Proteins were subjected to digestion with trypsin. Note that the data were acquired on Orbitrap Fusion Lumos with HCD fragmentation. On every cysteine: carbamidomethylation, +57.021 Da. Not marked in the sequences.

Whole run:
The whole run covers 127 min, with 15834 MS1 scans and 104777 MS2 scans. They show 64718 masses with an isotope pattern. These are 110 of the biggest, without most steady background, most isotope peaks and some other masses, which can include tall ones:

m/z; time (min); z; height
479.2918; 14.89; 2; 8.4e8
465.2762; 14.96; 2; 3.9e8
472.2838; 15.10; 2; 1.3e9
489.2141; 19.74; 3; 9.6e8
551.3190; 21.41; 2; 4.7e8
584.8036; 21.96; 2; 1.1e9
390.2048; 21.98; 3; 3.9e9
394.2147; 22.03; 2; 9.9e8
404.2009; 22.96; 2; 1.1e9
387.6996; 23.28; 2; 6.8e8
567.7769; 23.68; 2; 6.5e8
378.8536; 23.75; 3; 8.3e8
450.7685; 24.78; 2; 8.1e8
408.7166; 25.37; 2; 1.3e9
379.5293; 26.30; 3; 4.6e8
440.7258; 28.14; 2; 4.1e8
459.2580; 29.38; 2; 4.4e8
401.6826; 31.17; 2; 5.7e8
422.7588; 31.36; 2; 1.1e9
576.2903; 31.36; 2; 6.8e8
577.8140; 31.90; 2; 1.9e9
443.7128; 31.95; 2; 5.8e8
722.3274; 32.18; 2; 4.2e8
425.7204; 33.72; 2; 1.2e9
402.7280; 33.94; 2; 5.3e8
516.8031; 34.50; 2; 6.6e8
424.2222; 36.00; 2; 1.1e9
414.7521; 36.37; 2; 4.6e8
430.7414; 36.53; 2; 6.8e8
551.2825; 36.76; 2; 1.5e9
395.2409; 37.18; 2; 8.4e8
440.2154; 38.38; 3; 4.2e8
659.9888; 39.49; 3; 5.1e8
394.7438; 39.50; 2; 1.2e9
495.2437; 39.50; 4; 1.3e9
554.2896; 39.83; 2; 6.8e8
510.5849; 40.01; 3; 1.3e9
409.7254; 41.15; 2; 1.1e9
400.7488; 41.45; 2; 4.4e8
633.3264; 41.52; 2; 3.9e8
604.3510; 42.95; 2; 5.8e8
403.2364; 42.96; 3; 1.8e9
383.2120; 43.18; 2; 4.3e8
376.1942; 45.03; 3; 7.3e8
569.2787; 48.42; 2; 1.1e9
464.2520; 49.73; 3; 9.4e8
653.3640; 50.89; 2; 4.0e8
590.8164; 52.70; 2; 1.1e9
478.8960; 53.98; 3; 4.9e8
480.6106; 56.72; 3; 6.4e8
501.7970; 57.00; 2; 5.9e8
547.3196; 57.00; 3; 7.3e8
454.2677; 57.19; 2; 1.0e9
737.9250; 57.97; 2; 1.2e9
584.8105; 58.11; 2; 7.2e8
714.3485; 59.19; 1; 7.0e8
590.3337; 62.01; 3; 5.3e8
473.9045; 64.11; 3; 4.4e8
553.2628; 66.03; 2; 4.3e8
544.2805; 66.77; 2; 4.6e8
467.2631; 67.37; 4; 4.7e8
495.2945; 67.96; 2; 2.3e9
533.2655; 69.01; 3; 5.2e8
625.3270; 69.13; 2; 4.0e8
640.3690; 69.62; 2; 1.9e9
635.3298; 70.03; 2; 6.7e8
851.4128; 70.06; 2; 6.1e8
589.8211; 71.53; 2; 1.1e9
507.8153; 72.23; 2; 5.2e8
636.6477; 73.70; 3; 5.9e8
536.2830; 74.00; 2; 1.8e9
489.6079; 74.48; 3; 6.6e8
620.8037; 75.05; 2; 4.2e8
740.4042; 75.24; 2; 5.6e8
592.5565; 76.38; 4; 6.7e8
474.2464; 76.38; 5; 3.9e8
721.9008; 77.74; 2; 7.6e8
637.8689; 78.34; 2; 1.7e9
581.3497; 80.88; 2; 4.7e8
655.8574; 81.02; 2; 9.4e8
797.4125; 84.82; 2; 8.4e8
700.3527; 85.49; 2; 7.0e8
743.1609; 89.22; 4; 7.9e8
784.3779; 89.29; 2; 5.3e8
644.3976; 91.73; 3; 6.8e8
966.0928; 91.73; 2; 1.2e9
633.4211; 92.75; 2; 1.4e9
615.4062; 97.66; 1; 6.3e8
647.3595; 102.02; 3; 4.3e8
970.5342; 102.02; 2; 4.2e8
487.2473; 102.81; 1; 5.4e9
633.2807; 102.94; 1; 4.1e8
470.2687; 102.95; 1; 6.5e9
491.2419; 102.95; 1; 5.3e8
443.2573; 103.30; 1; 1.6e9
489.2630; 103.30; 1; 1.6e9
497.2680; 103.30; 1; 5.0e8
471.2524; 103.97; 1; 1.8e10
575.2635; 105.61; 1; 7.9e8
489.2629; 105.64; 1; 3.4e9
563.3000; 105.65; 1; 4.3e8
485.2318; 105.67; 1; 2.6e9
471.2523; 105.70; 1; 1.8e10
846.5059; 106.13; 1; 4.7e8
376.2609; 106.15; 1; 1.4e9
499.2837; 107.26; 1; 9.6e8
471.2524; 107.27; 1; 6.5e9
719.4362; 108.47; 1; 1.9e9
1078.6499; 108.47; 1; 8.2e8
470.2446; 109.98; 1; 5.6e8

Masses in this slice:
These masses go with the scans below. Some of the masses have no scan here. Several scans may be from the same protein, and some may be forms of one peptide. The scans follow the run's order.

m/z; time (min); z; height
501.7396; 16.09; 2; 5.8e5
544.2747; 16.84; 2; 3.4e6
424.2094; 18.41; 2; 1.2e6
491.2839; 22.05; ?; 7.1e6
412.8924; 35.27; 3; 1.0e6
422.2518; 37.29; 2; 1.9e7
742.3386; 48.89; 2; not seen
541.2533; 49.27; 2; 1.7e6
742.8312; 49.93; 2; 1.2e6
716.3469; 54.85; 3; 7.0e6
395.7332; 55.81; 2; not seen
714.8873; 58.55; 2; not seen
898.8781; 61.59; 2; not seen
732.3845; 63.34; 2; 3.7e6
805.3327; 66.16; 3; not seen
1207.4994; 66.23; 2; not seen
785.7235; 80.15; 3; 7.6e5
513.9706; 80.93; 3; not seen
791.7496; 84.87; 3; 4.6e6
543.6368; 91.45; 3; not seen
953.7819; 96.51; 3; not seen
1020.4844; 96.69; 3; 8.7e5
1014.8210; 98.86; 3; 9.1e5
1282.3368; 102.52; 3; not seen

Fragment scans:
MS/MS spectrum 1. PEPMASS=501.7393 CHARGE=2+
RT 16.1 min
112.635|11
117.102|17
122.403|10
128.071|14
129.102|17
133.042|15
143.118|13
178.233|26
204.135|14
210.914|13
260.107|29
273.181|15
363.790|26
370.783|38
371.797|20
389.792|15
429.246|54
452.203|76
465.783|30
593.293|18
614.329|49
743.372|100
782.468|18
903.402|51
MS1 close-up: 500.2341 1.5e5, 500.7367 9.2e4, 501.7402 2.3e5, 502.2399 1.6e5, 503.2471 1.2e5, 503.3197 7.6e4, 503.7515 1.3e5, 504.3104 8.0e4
Putative peptide: VCENAPQGK
How sure: 99%
Assignments: {"129.102": "y1-H2O", "133.042": "imm(C(cam))", "204.135": "y2", "260.107": "b2", "429.246": "y4", "452.203": "y8^2+", "614.329": "y6", "743.372": "y7", "903.402": "y8"}

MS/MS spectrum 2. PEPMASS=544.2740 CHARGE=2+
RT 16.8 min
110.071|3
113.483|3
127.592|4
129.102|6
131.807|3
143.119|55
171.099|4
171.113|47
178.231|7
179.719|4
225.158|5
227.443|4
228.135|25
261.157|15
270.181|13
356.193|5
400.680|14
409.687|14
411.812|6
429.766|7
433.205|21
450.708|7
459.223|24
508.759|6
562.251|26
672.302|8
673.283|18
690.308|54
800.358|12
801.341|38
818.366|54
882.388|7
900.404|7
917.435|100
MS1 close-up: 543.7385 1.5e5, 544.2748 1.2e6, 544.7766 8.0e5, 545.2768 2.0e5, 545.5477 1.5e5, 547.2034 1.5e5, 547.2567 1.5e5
Putative peptide: AVVQQEGDNK
How sure: 99%
Assignments: {"129.102": "y1-H2O", "143.119": "a2", "171.113": "b2", "228.135": "internal VQ", "261.157": "y2", "270.181": "b3", "356.193": "internal VQQ", "400.680": "y7-H2O^2+", "409.687": "y7^2+", "433.205": "y4", "450.708": "y8-NH3^2+", "459.223": "y8^2+", "508.759": "y9^2+", "562.251": "y5", "672.302": "y6-H2O", "673.283": "y6-NH3", "690.308": "y6", "800.358": "y7-H2O", "801.341": "y7-NH3", "818.366": "y7", "900.404": "y8-NH3", "917.435": "y8"}

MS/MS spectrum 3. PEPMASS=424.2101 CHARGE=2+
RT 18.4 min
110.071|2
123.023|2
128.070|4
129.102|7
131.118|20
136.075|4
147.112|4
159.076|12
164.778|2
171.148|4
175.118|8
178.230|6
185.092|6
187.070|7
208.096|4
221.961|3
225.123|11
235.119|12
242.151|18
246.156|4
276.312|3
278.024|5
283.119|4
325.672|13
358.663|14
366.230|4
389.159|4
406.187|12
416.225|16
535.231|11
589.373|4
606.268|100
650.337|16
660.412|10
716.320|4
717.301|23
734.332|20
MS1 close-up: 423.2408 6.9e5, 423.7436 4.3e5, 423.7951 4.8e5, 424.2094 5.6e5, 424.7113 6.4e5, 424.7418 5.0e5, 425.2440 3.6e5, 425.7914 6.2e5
Putative peptide: LQAECAR
How sure: 99%
Assignments: {"175.118": "y1", "225.123": "b2-NH3", "242.151": "b2", "246.156": "y2", "358.663": "y6-H2O^2+", "389.159": "y3-NH3", "406.187": "y3", "535.231": "y4", "606.268": "y5", "716.320": "y6-H2O", "717.301": "y6-NH3", "734.332": "y6"}

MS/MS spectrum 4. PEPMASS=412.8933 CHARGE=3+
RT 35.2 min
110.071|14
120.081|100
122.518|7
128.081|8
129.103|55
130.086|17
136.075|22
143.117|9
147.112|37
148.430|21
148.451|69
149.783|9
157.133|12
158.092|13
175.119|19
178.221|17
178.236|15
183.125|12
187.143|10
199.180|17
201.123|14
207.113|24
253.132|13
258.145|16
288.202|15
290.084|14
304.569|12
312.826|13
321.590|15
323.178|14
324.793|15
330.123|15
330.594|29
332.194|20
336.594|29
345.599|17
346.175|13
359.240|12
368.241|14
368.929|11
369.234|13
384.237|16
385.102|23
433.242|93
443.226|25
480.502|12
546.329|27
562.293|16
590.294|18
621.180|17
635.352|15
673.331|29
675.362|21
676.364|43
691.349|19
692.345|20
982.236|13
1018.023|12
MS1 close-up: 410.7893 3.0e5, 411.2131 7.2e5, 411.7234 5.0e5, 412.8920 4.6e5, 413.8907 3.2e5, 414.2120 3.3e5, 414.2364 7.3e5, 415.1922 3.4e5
Putative peptide: KGQEFTITGQK
How sure: 99%
Assignments: {"120.081": "imm(F)", "129.103": "y1-H2O", "130.086": "y1-NH3", "147.112": "y1", "258.145": "y2-NH3", "332.194": "y3", "346.175": "b6^2+", "433.242": "y4", "443.226": "b4", "546.329": "y5", "590.294": "b5", "673.331": "b6-H2O", "691.349": "b6"}

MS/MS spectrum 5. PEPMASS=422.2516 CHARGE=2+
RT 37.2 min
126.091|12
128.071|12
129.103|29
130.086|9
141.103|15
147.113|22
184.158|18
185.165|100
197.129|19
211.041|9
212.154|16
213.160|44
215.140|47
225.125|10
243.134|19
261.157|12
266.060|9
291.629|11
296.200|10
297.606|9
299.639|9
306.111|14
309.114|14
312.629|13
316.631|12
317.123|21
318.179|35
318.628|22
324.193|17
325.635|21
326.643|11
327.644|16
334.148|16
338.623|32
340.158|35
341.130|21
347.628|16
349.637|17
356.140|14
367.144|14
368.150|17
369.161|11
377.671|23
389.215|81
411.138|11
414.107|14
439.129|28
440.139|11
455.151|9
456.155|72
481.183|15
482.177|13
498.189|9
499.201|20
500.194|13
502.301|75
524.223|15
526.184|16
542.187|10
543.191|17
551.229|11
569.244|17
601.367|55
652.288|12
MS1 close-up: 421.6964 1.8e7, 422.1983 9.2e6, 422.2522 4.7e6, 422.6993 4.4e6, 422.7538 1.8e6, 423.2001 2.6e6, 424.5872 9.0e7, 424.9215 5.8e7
Putative peptide: ELVLAGNK
How sure: 99%
Assignments: {"129.103": "y1-H2O", "130.086": "y1-NH3", "147.113": "y1", "215.140": "a2", "225.125": "b2-H2O", "243.134": "b2", "261.157": "y2", "318.179": "y3", "324.193": "b3-H2O", "389.215": "y4", "502.301": "y5", "601.367": "y6"}

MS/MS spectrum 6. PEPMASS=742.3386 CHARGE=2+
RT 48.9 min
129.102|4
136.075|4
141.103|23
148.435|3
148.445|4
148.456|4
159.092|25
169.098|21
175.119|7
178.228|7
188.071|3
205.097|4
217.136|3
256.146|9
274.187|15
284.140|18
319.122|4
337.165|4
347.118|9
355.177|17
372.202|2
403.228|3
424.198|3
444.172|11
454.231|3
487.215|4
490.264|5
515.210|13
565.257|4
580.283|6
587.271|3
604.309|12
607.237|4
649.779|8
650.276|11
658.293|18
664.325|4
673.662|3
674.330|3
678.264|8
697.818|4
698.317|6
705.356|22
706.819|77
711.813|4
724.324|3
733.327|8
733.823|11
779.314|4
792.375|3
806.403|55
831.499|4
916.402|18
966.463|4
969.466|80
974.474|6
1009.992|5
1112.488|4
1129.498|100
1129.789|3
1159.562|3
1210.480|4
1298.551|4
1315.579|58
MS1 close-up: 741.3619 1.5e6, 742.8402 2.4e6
Putative peptide: APWCYTTNSEVR
How sure: 99%
Assignments: {"136.075": "imm(Y)", "141.103": "a2", "159.092": "imm(W)", "169.098": "b2", "175.119": "y1", "256.146": "internal PW-CO", "274.187": "y2", "284.140": "internal PW", "319.122": "internal WC-CO", "337.165": "b3-H2O", "347.118": "internal WC", "355.177": "b3", "403.228": "y3", "444.172": "internal PWC", "487.215": "a4", "490.264": "y4", "515.210": "b4", "565.257": "y9^2+", "604.309": "y5", "607.237": "internal PWCY", "649.779": "y10-NH3^2+", "650.276": "a5", "658.293": "y10^2+", "678.264": "b5", "697.818": "y11-H2O^2+", "698.317": "y11-H2O^2+ iso1", "705.356": "y6", "706.819": "y11^2+", "733.327": "prec-H2O^2+", "733.823": "prec-NH3^2+", "779.314": "b6", "806.403": "y7", "969.466": "y8", "1129.498": "y9", "1210.480": "b10", "1298.551": "y10-NH3", "1315.579": "y10"}

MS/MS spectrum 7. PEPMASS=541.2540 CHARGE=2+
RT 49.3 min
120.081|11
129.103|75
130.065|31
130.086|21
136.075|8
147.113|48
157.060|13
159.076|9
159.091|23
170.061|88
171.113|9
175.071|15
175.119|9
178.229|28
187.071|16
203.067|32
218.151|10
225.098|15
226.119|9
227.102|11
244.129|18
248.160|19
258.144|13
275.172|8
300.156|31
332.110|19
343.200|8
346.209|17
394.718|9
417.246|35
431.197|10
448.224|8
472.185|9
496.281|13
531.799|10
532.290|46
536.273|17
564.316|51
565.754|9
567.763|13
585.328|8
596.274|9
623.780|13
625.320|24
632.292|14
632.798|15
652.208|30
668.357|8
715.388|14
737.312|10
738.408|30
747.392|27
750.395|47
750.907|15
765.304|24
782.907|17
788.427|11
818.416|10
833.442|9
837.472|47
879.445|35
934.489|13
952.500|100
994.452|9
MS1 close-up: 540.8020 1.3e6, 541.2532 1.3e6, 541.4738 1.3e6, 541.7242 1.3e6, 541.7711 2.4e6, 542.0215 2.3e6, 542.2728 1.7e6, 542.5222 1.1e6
Putative peptide: SDEWFAAQK
How sure: 99%
Assignments: {"120.081": "imm(F)", "129.103": "y1-H2O", "130.086": "y1-NH3", "147.113": "y1", "159.091": "imm(W)", "175.071": "a2", "203.067": "b2", "258.144": "y2-NH3", "275.172": "y2", "332.110": "b3", "346.209": "y3", "417.246": "y4", "564.316": "y5", "750.395": "y6", "879.445": "y7"}

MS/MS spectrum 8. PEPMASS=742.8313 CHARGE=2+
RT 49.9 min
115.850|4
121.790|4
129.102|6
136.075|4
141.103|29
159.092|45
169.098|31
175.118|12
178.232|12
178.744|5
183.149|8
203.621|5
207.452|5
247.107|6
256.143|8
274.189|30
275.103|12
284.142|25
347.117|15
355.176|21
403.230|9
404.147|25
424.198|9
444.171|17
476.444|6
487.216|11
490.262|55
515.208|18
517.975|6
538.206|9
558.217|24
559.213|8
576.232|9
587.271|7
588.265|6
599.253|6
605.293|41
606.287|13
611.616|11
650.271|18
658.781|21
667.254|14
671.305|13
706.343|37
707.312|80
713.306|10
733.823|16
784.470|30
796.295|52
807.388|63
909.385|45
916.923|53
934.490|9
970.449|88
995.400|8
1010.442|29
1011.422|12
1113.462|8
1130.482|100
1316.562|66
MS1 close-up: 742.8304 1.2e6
Relative to scan 6, this peptide measures about 0.99 Da heavier. The peaks in common include that scan's b2, b3, b4, y1, y2, y3 and y4. Shifted by that mass: scan 6's y5 to 605.293, y6 to 706.343, y7 to 807.388, y8 to 970.449, y9 to 1130.482.
Putative peptide: APWCYTTN[Deamidated]SEVR
How sure: 99%
Assignments: {"136.075": "imm(Y)", "141.103": "a2", "159.092": "imm(W)", "169.098": "b2", "175.118": "y1", "256.143": "internal PW-CO", "274.189": "y2", "284.142": "internal PW", "347.117": "internal WC", "355.176": "b3", "403.230": "y3", "444.171": "internal PWC", "487.216": "a4", "490.262": "y4", "515.208": "b4", "587.271": "y5-H2O", "588.265": "y5-NH3", "605.293": "y5", "650.271": "y10-NH3^2+", "658.781": "y10^2+", "706.343": "y6", "707.312": "y11^2+", "733.823": "prec-H2O^2+", "807.388": "y7", "970.449": "y8", "995.400": "b8", "1113.462": "y9-NH3", "1130.482": "y9", "1316.562": "y10"}

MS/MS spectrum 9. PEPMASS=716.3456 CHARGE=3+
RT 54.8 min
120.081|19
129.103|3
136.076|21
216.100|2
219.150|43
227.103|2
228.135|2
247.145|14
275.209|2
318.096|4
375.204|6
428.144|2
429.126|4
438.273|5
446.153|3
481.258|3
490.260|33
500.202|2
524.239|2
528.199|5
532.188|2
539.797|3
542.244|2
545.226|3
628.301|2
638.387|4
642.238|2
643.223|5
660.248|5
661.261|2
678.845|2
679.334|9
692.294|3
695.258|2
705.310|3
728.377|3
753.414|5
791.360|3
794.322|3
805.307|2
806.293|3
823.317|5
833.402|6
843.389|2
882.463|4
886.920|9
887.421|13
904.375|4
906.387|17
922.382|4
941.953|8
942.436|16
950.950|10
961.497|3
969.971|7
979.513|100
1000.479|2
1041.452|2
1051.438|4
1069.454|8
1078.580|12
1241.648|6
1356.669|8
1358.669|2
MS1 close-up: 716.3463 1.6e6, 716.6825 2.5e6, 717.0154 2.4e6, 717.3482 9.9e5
Putative peptide: FVQSDDVDYVPEDTVYKK
How sure: 99%
Assignments: {"120.081": "imm(F)", "129.103": "y1-H2O", "136.076": "imm(Y)", "216.100": "internal QS", "219.150": "a2", "227.103": "internal PE", "228.135": "internal VQ", "247.145": "b2", "275.209": "y2", "318.096": "internal SDD", "375.204": "b3", "438.273": "y3", "446.153": "internal QSDD", "481.258": "y8-H2O^2+", "490.260": "y8^2+", "539.797": "y9^2+", "542.244": "internal PEDTV", "638.387": "y5", "678.845": "y11^2+", "692.294": "b6", "705.310": "internal PEDTVY", "728.377": "y12^2+", "753.414": "y6", "791.360": "b7", "843.389": "y14^2+", "882.463": "y7", "886.920": "y15^2+", "887.421": "y15^2+ iso1", "906.387": "b8", "941.953": "y16-H2O^2+", "942.436": "y16-NH3^2+", "950.950": "y16^2+", "961.497": "y8-H2O", "979.513": "y8", "1000.479": "y17^2+", "1041.452": "a9", "1051.438": "b9-H2O", "1069.454": "b9", "1078.580": "y9", "1241.648": "y10", "1356.669": "y11"}

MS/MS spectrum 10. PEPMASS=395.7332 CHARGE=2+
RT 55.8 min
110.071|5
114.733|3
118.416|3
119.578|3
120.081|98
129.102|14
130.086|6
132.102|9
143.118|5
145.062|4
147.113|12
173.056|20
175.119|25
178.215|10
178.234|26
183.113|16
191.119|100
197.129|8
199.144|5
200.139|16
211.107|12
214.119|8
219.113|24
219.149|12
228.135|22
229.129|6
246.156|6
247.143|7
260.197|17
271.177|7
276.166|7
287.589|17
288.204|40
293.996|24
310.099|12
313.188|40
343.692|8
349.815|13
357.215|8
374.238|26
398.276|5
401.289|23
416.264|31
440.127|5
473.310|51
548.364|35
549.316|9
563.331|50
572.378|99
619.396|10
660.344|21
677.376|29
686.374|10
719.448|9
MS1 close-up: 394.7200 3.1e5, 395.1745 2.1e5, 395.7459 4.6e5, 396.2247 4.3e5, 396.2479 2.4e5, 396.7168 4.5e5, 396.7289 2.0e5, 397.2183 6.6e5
Putative peptide: LNFGLAR
How sure: 85%
Assignments: {"120.081": "imm(F)", "175.119": "y1", "200.139": "a2", "211.107": "b2-NH3", "228.135": "b2", "229.129": "y2-NH3", "246.156": "y2", "416.264": "y4", "563.331": "y5", "660.344": "y6-NH3", "677.376": "y6"}

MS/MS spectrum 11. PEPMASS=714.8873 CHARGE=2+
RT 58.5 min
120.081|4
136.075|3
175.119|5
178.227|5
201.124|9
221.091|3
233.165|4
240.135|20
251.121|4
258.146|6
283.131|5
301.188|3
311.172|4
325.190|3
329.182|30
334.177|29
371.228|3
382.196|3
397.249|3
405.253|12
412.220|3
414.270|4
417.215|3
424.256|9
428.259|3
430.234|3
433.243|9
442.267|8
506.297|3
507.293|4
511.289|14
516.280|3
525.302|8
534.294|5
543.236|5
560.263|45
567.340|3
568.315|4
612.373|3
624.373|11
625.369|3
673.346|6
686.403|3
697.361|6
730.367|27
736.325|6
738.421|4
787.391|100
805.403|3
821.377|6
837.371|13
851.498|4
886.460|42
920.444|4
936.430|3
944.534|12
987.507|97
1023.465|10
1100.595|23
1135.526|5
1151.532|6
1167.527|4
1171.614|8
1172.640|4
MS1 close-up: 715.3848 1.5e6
Putative peptide: GTVAITVGGLPCQR
How sure: 99%
Assignments: {"175.119": "y1", "201.124": "internal TV", "240.135": "b3-H2O", "258.146": "b3", "301.188": "a4", "311.172": "b4-H2O", "325.190": "internal GGLP", "329.182": "b4", "371.228": "internal ITVG", "414.270": "a5", "424.256": "b5-H2O", "442.267": "b5", "525.302": "b6-H2O", "543.236": "y4-NH3", "560.263": "y4", "624.373": "b7-H2O", "673.346": "y5", "730.367": "y6", "738.421": "b9-H2O", "787.391": "y7", "851.498": "b10-H2O", "886.460": "y8", "987.507": "y9", "1100.595": "y10"}

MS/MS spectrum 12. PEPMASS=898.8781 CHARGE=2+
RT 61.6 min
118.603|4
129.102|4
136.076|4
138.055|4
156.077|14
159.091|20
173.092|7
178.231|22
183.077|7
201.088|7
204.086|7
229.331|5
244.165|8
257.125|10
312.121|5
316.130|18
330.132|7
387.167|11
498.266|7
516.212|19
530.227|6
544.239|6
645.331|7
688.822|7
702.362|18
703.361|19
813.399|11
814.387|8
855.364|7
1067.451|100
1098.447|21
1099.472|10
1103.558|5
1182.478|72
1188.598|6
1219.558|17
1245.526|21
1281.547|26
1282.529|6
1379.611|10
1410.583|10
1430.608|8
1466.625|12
Putative peptide: AEWEVDPDYCEEVR
How sure: 90%
Assignments: {"136.076": "imm(Y)", "159.091": "imm(W)", "173.092": "a2", "183.077": "b2-H2O", "201.088": "b2", "316.130": "internal EW", "387.167": "b3", "516.212": "b4", "530.227": "internal WEVD", "544.239": "internal EWEV", "855.364": "y6", "1067.451": "y8", "1182.478": "y9", "1281.547": "y10", "1410.583": "y11"}

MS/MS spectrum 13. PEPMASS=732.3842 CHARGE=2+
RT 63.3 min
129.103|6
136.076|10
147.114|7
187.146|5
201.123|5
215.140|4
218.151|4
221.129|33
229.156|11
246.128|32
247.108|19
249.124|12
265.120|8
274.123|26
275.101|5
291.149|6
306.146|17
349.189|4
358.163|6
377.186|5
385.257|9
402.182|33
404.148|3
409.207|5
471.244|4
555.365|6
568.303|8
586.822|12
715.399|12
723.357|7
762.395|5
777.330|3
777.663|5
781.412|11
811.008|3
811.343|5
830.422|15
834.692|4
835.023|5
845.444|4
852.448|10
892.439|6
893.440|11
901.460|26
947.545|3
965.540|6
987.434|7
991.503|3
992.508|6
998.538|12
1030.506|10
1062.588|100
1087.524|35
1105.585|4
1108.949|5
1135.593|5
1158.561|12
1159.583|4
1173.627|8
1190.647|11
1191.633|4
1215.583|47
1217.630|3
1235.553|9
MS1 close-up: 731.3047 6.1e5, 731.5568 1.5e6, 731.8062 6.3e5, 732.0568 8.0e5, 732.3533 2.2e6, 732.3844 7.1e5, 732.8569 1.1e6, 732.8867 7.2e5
Putative peptide: CLQPLASETFVAK
How sure: 99%
Assignments: {"129.103": "y1-H2O", "147.114": "y1", "201.123": "y2-NH3", "218.151": "y2", "246.128": "a2", "274.123": "b2", "402.182": "b3", "586.822": "y11-H2O^2+", "781.412": "y7", "852.448": "y8", "965.540": "y9", "1062.588": "y10", "1173.627": "y11-NH3", "1190.647": "y11"}

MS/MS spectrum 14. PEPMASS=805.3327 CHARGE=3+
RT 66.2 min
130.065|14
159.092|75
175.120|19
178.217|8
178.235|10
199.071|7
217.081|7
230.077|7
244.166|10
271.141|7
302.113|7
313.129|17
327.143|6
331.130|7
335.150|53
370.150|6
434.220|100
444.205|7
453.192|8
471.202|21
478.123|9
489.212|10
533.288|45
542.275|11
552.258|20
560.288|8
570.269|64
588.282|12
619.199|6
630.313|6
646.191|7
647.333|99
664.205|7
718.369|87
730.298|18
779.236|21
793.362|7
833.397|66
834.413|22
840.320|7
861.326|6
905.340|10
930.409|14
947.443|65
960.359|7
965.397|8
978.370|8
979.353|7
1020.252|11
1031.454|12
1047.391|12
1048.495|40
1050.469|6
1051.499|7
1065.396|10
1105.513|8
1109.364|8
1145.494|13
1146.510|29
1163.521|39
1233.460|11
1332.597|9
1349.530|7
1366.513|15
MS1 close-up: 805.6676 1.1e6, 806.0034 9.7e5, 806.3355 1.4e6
Putative peptide: GSWGTVCDDSWDTNDANVVCR
How sure: 99%
Assignments: {"159.092": "imm(W)", "175.120": "y1", "230.077": "internal ND", "302.113": "internal WD", "313.129": "b3-H2O", "335.150": "y2", "370.150": "b4-H2O", "434.220": "y3", "471.202": "b5-H2O", "478.123": "internal CDDS", "489.212": "b5", "533.288": "y4", "560.288": "a6", "570.269": "b6-H2O", "588.282": "b6", "630.313": "y5-NH3", "647.333": "y5", "718.369": "y6", "730.298": "b7-H2O", "833.397": "y7", "905.340": "y15-NH3^2+", "930.409": "y8-NH3", "947.443": "y8", "960.359": "b9-H2O", "978.370": "b9", "1031.454": "y9-NH3", "1047.391": "b10-H2O", "1048.495": "y9", "1065.396": "b10", "1145.494": "y10-H2O", "1163.521": "y10", "1233.460": "b11-H2O", "1366.513": "b12"}

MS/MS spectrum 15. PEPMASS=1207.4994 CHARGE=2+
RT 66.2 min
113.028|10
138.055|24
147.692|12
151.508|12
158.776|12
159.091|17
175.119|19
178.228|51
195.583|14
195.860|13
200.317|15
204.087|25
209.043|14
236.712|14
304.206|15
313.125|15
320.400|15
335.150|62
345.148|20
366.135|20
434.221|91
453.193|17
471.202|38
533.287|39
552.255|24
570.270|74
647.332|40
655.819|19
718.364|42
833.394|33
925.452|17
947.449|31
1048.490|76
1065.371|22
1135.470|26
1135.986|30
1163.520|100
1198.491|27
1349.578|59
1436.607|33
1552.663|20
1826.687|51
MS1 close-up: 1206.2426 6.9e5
The same neutral mass as scan 14, in a different charge state and at about the same time. The peaks in common include that scan's y3, y4, y5, y6, y7, y8, y9 and y10.
Putative peptide: GSWGTVCDDSWDTNDANVVCR
How sure: 99%
Assignments: {"159.091": "imm(W)", "175.119": "y1", "313.125": "b3-H2O", "335.150": "y2", "434.221": "y3", "471.202": "b5-H2O", "533.287": "y4", "570.270": "b6-H2O", "647.332": "y5", "718.364": "y6", "833.394": "y7", "947.449": "y8", "1048.490": "y9", "1135.470": "y19^2+", "1163.520": "y10", "1198.491": "prec-H2O^2+", "1349.578": "y11", "1436.607": "y12", "1826.687": "y15"}

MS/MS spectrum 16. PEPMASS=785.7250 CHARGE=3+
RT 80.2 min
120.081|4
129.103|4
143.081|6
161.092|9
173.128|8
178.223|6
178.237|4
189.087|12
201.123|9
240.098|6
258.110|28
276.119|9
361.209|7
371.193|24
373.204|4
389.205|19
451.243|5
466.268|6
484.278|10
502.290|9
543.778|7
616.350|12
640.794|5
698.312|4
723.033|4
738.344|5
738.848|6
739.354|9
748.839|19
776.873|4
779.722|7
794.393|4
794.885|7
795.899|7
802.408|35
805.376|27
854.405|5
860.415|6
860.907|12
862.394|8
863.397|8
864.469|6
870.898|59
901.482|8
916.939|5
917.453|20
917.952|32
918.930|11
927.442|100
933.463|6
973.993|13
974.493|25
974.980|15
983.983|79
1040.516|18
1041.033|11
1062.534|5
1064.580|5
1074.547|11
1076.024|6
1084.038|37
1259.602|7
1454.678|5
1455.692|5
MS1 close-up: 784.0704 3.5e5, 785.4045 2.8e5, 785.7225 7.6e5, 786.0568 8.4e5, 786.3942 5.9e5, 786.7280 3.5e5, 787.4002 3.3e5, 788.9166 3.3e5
Putative peptide: STSIIIMLTDGDANVGESRPEK + a sodium ion in place of a proton (+21.982 Da) (site open)
How sure: 90%
Assignments: {"129.103": "y1-H2O", "161.092": "a2", "173.128": "internal SI-CO", "189.087": "b2", "201.123": "internal SI", "258.110": "b3-H2O", "276.119": "b3", "361.209": "a4", "371.193": "b4-H2O", "373.204": "y3", "389.205": "b4", "451.243": "y8^2+", "484.278": "b5-H2O", "502.290": "b5", "543.778": "y10^2+", "616.350": "y5", "640.794": "y12^2+", "698.312": "y13^2+", "723.033": "y20^3+", "748.839": "y14^2+", "779.722": "prec-H2O^3+", "802.408": "y7", "805.376": "y15^2+", "862.394": "y16-NH3^2+", "870.898": "y16^2+", "901.482": "y8", "918.930": "y17-NH3^2+", "927.442": "y17^2+", "974.980": "y18-H2O^2+", "983.983": "y18^2+", "1040.516": "b20^2+", "1084.038": "y20^2+", "1454.678": "b14", "1455.692": "b14 iso1"}

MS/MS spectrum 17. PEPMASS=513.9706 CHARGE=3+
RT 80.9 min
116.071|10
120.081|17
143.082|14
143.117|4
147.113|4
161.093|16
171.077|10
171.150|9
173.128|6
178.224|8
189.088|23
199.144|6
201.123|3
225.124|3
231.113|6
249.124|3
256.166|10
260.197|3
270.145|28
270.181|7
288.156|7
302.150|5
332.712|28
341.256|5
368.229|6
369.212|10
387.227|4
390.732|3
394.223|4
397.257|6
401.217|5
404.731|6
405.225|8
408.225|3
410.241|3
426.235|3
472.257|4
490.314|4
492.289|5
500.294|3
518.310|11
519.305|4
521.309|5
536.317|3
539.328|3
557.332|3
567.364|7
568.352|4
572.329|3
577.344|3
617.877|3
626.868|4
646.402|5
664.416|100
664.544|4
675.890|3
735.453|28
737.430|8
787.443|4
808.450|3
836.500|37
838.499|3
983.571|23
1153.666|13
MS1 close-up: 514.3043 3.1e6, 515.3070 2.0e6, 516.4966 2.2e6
Putative peptide: STVVGLFTAPGLHLK
How sure: 99%
Assignments: {"120.081": "imm(F)", "147.113": "y1", "161.093": "a2", "171.077": "b2-H2O", "171.150": "internal VV-CO", "173.128": "internal TV-CO", "189.088": "b2", "199.144": "internal VV", "201.123": "internal TV", "231.113": "internal FT-H2O", "249.124": "internal FT", "256.166": "internal VVG", "260.197": "y2", "270.145": "b3-H2O", "270.181": "internal VGL", "288.156": "b3", "332.712": "y6^2+", "368.229": "y7^2+", "369.212": "b4-H2O", "387.227": "b4", "397.257": "y3", "405.225": "internal PGLH", "410.241": "y8-NH3^2+", "426.235": "b5-H2O", "492.289": "y9^2+", "518.310": "internal PGLHL", "557.332": "b6", "567.364": "y5", "577.344": "y11^2+", "617.877": "y12-H2O^2+", "664.416": "y6", "735.453": "y7", "787.443": "b8-H2O", "836.500": "y8", "983.571": "y9", "1153.666": "y11"}

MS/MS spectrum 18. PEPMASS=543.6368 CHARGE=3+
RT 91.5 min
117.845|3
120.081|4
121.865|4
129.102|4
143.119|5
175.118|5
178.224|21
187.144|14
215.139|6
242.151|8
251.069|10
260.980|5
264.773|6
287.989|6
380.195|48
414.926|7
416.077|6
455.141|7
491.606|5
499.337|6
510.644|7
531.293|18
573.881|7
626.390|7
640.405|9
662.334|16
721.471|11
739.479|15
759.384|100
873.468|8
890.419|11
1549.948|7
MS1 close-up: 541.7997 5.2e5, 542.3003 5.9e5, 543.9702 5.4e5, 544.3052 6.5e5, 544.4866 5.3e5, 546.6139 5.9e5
Putative peptide: TLLQIAVMPMLNER
How sure: 99%
Assignments: {"175.118": "y1", "187.144": "a2", "215.139": "b2", "242.151": "internal LQ", "380.195": "y6^2+", "531.293": "y4", "640.405": "b6", "662.334": "y5", "721.471": "b7-H2O", "739.479": "b7", "759.384": "y6", "890.419": "y7"}

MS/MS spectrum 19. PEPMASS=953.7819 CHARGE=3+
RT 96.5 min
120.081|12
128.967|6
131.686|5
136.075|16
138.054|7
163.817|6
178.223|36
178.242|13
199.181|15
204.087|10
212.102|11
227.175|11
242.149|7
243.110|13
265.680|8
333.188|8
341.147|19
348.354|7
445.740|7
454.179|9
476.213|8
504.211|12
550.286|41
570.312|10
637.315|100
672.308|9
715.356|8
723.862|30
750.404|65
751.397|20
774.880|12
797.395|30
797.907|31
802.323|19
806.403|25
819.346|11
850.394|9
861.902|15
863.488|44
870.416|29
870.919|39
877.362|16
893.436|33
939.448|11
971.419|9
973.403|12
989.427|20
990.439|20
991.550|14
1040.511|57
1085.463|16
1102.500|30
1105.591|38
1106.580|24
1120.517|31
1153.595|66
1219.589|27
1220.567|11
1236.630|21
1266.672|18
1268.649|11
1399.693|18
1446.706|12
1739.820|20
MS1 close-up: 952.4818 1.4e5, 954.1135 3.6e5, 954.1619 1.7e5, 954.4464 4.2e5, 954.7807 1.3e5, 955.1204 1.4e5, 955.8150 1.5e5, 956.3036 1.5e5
Putative peptide: QNPMANYTSIPNEYMNQLISPFMR
How sure: 90%
Assignments: {"120.081": "imm(F)", "136.075": "imm(Y)", "199.181": "internal LI-CO", "212.102": "internal NP", "227.175": "internal LI", "242.149": "internal QL", "243.110": "b2", "341.147": "internal PNE", "454.179": "b4-NH3", "504.211": "internal PNEY", "550.286": "y4", "637.315": "y5", "750.404": "y6", "802.323": "b7-NH3", "819.346": "b7", "861.902": "y14-NH3^2+", "863.488": "y7", "870.416": "y14^2+", "870.919": "y14^2+ iso1", "989.427": "b9-H2O", "990.439": "b9-H2O iso1", "991.550": "y8", "1102.500": "b10-H2O", "1105.591": "y9", "1120.517": "b10", "1219.589": "y10-NH3", "1236.630": "y10", "1399.693": "y11", "1739.820": "y14"}

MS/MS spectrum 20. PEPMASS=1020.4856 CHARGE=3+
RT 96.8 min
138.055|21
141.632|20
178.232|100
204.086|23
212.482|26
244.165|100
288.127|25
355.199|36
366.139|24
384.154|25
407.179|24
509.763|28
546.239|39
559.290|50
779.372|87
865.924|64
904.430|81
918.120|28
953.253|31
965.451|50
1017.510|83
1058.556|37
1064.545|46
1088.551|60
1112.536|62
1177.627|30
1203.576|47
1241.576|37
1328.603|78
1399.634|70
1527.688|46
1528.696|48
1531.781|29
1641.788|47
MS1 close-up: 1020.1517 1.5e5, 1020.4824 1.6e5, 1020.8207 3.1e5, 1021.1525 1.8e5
Putative peptide: M[Oxidation]PMGLSTGLIADSQIQASEFWGYWEPK with an M+1 precursor
How sure: 70%
Other possibilities: MPM[Oxidation]GLSTGLIADSQIQASEFWGYWEPK with an M+1 precursor 30%
Positional isomers that this scan does not fully resolve.
Assignments (top candidate): {"244.165": "y2", "355.199": "y3-H2O", "546.239": "b5", "559.290": "y4", "779.372": "y6", "904.430": "b9", "965.451": "y7", "1017.510": "b10", "1088.551": "b11", "1112.536": "y8", "1203.576": "b12", "1241.576": "y9", "1328.603": "y10", "1399.634": "y11", "1527.688": "y12", "1528.696": "y12 iso1", "1641.788": "b16-H2O"}

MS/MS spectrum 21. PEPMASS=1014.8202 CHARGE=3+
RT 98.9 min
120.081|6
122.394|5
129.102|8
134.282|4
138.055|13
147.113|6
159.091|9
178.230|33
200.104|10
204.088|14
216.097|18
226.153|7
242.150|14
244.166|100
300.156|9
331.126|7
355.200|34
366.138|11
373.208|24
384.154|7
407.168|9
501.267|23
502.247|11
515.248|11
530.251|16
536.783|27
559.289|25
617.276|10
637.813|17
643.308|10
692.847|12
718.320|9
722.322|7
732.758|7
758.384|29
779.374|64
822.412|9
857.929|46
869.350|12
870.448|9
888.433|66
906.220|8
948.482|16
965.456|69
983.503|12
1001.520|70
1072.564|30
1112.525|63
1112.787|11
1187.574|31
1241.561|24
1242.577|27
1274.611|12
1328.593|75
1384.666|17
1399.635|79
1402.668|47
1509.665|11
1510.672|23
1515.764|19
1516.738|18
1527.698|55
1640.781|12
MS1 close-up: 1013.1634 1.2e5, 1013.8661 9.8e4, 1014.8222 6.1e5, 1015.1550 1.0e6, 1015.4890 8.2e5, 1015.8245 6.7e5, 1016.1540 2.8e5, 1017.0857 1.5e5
Putative peptide: PMMGLSTGLIADSQIQASEFWGYWEPK
How sure: 50%
Other possibilities: MPMGLSTGLIADSQIQASEFWGYWEPK 25%
These differ by one swap of neighbours.
Assignments (top candidate): {"120.081": "imm(F)", "129.102": "y1-H2O", "147.113": "y1", "159.091": "imm(W)", "200.104": "internal QA", "216.097": "internal SQ", "242.150": "internal QI", "244.166": "y2", "300.156": "internal IAD", "331.126": "internal DSQ", "355.200": "y3-H2O", "373.208": "y3", "530.251": "b5", "559.289": "y4", "617.276": "b6", "718.320": "b7", "779.374": "y6", "888.433": "b9", "965.456": "y7", "983.503": "b10-H2O", "1001.520": "b10", "1072.564": "b11", "1112.525": "y8", "1187.574": "b12", "1241.561": "y9", "1274.611": "b13", "1328.593": "y10", "1384.666": "b14-H2O", "1399.635": "y11", "1402.668": "b14", "1509.665": "y12-H2O", "1510.672": "y12-NH3", "1515.764": "b15", "1527.698": "y12", "1640.781": "y13"}

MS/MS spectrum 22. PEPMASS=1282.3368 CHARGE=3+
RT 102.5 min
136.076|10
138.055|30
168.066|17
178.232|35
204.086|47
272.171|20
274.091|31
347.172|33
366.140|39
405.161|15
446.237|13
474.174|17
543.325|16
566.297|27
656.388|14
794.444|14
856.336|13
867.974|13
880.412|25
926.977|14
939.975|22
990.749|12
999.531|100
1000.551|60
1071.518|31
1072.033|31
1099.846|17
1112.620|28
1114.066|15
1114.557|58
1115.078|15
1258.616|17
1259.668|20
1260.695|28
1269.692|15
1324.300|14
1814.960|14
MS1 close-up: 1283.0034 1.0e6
Putative peptide: ALPDVVAQYQALGAELNVLPFCSQFIPMEVISAPR with an M+1 precursor
How sure: 55%
Assignments: {"136.076": "imm(Y)", "272.171": "y2", "405.161": "internal PFC", "543.325": "y5", "794.444": "b8", "939.975": "y16^2+", "999.531": "y9", "1112.620": "y10", "1259.668": "y11", "1269.692": "b12"}

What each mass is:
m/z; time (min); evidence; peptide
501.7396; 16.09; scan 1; VCENAPQGK
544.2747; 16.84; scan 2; AVVQQEGDNK
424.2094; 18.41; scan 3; LQAECAR
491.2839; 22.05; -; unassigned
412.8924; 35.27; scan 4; KGQEFTITGQK
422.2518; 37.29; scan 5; ELVLAGNK
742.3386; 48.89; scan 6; APWCYTTNSEVR
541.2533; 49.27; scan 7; SDEWFAAQK
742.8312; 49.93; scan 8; APWCYTTN[Deamidated]SEVR
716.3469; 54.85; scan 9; FVQSDDVDYVPEDTVYKK
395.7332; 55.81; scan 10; LNFGLAR
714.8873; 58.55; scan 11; GTVAITVGGLPCQR
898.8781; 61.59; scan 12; AEWEVDPDYCEEVR
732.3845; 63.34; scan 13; CLQPLASETFVAK
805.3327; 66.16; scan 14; GSWGTVCDDSWDTNDANVVCR
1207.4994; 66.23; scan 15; GSWGTVCDDSWDTNDANVVCR
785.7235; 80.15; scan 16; STSIIIMLTDGDANVGESRPEK with a sodium ion in place of a proton (+21.982 Da); the site is not settled
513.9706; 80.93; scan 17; STVVGLFTAPGLHLK
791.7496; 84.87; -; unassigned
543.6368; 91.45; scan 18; TLLQIAVMPMLNER
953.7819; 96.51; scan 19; QNPMANYTSIPNEYMNQLISPFMR
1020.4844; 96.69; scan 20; M[Oxidation]PMGLSTGLIADSQIQASEFWGYWEPK with an M+1 precursor (site uncertain)
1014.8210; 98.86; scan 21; PMMGLSTGLIADSQIQASEFWGYWEPK (only a guess)
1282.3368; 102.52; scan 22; ALPDVVAQYQALGAELNVLPFCSQFIPMEVISAPR with an M+1 precursor (uncertain)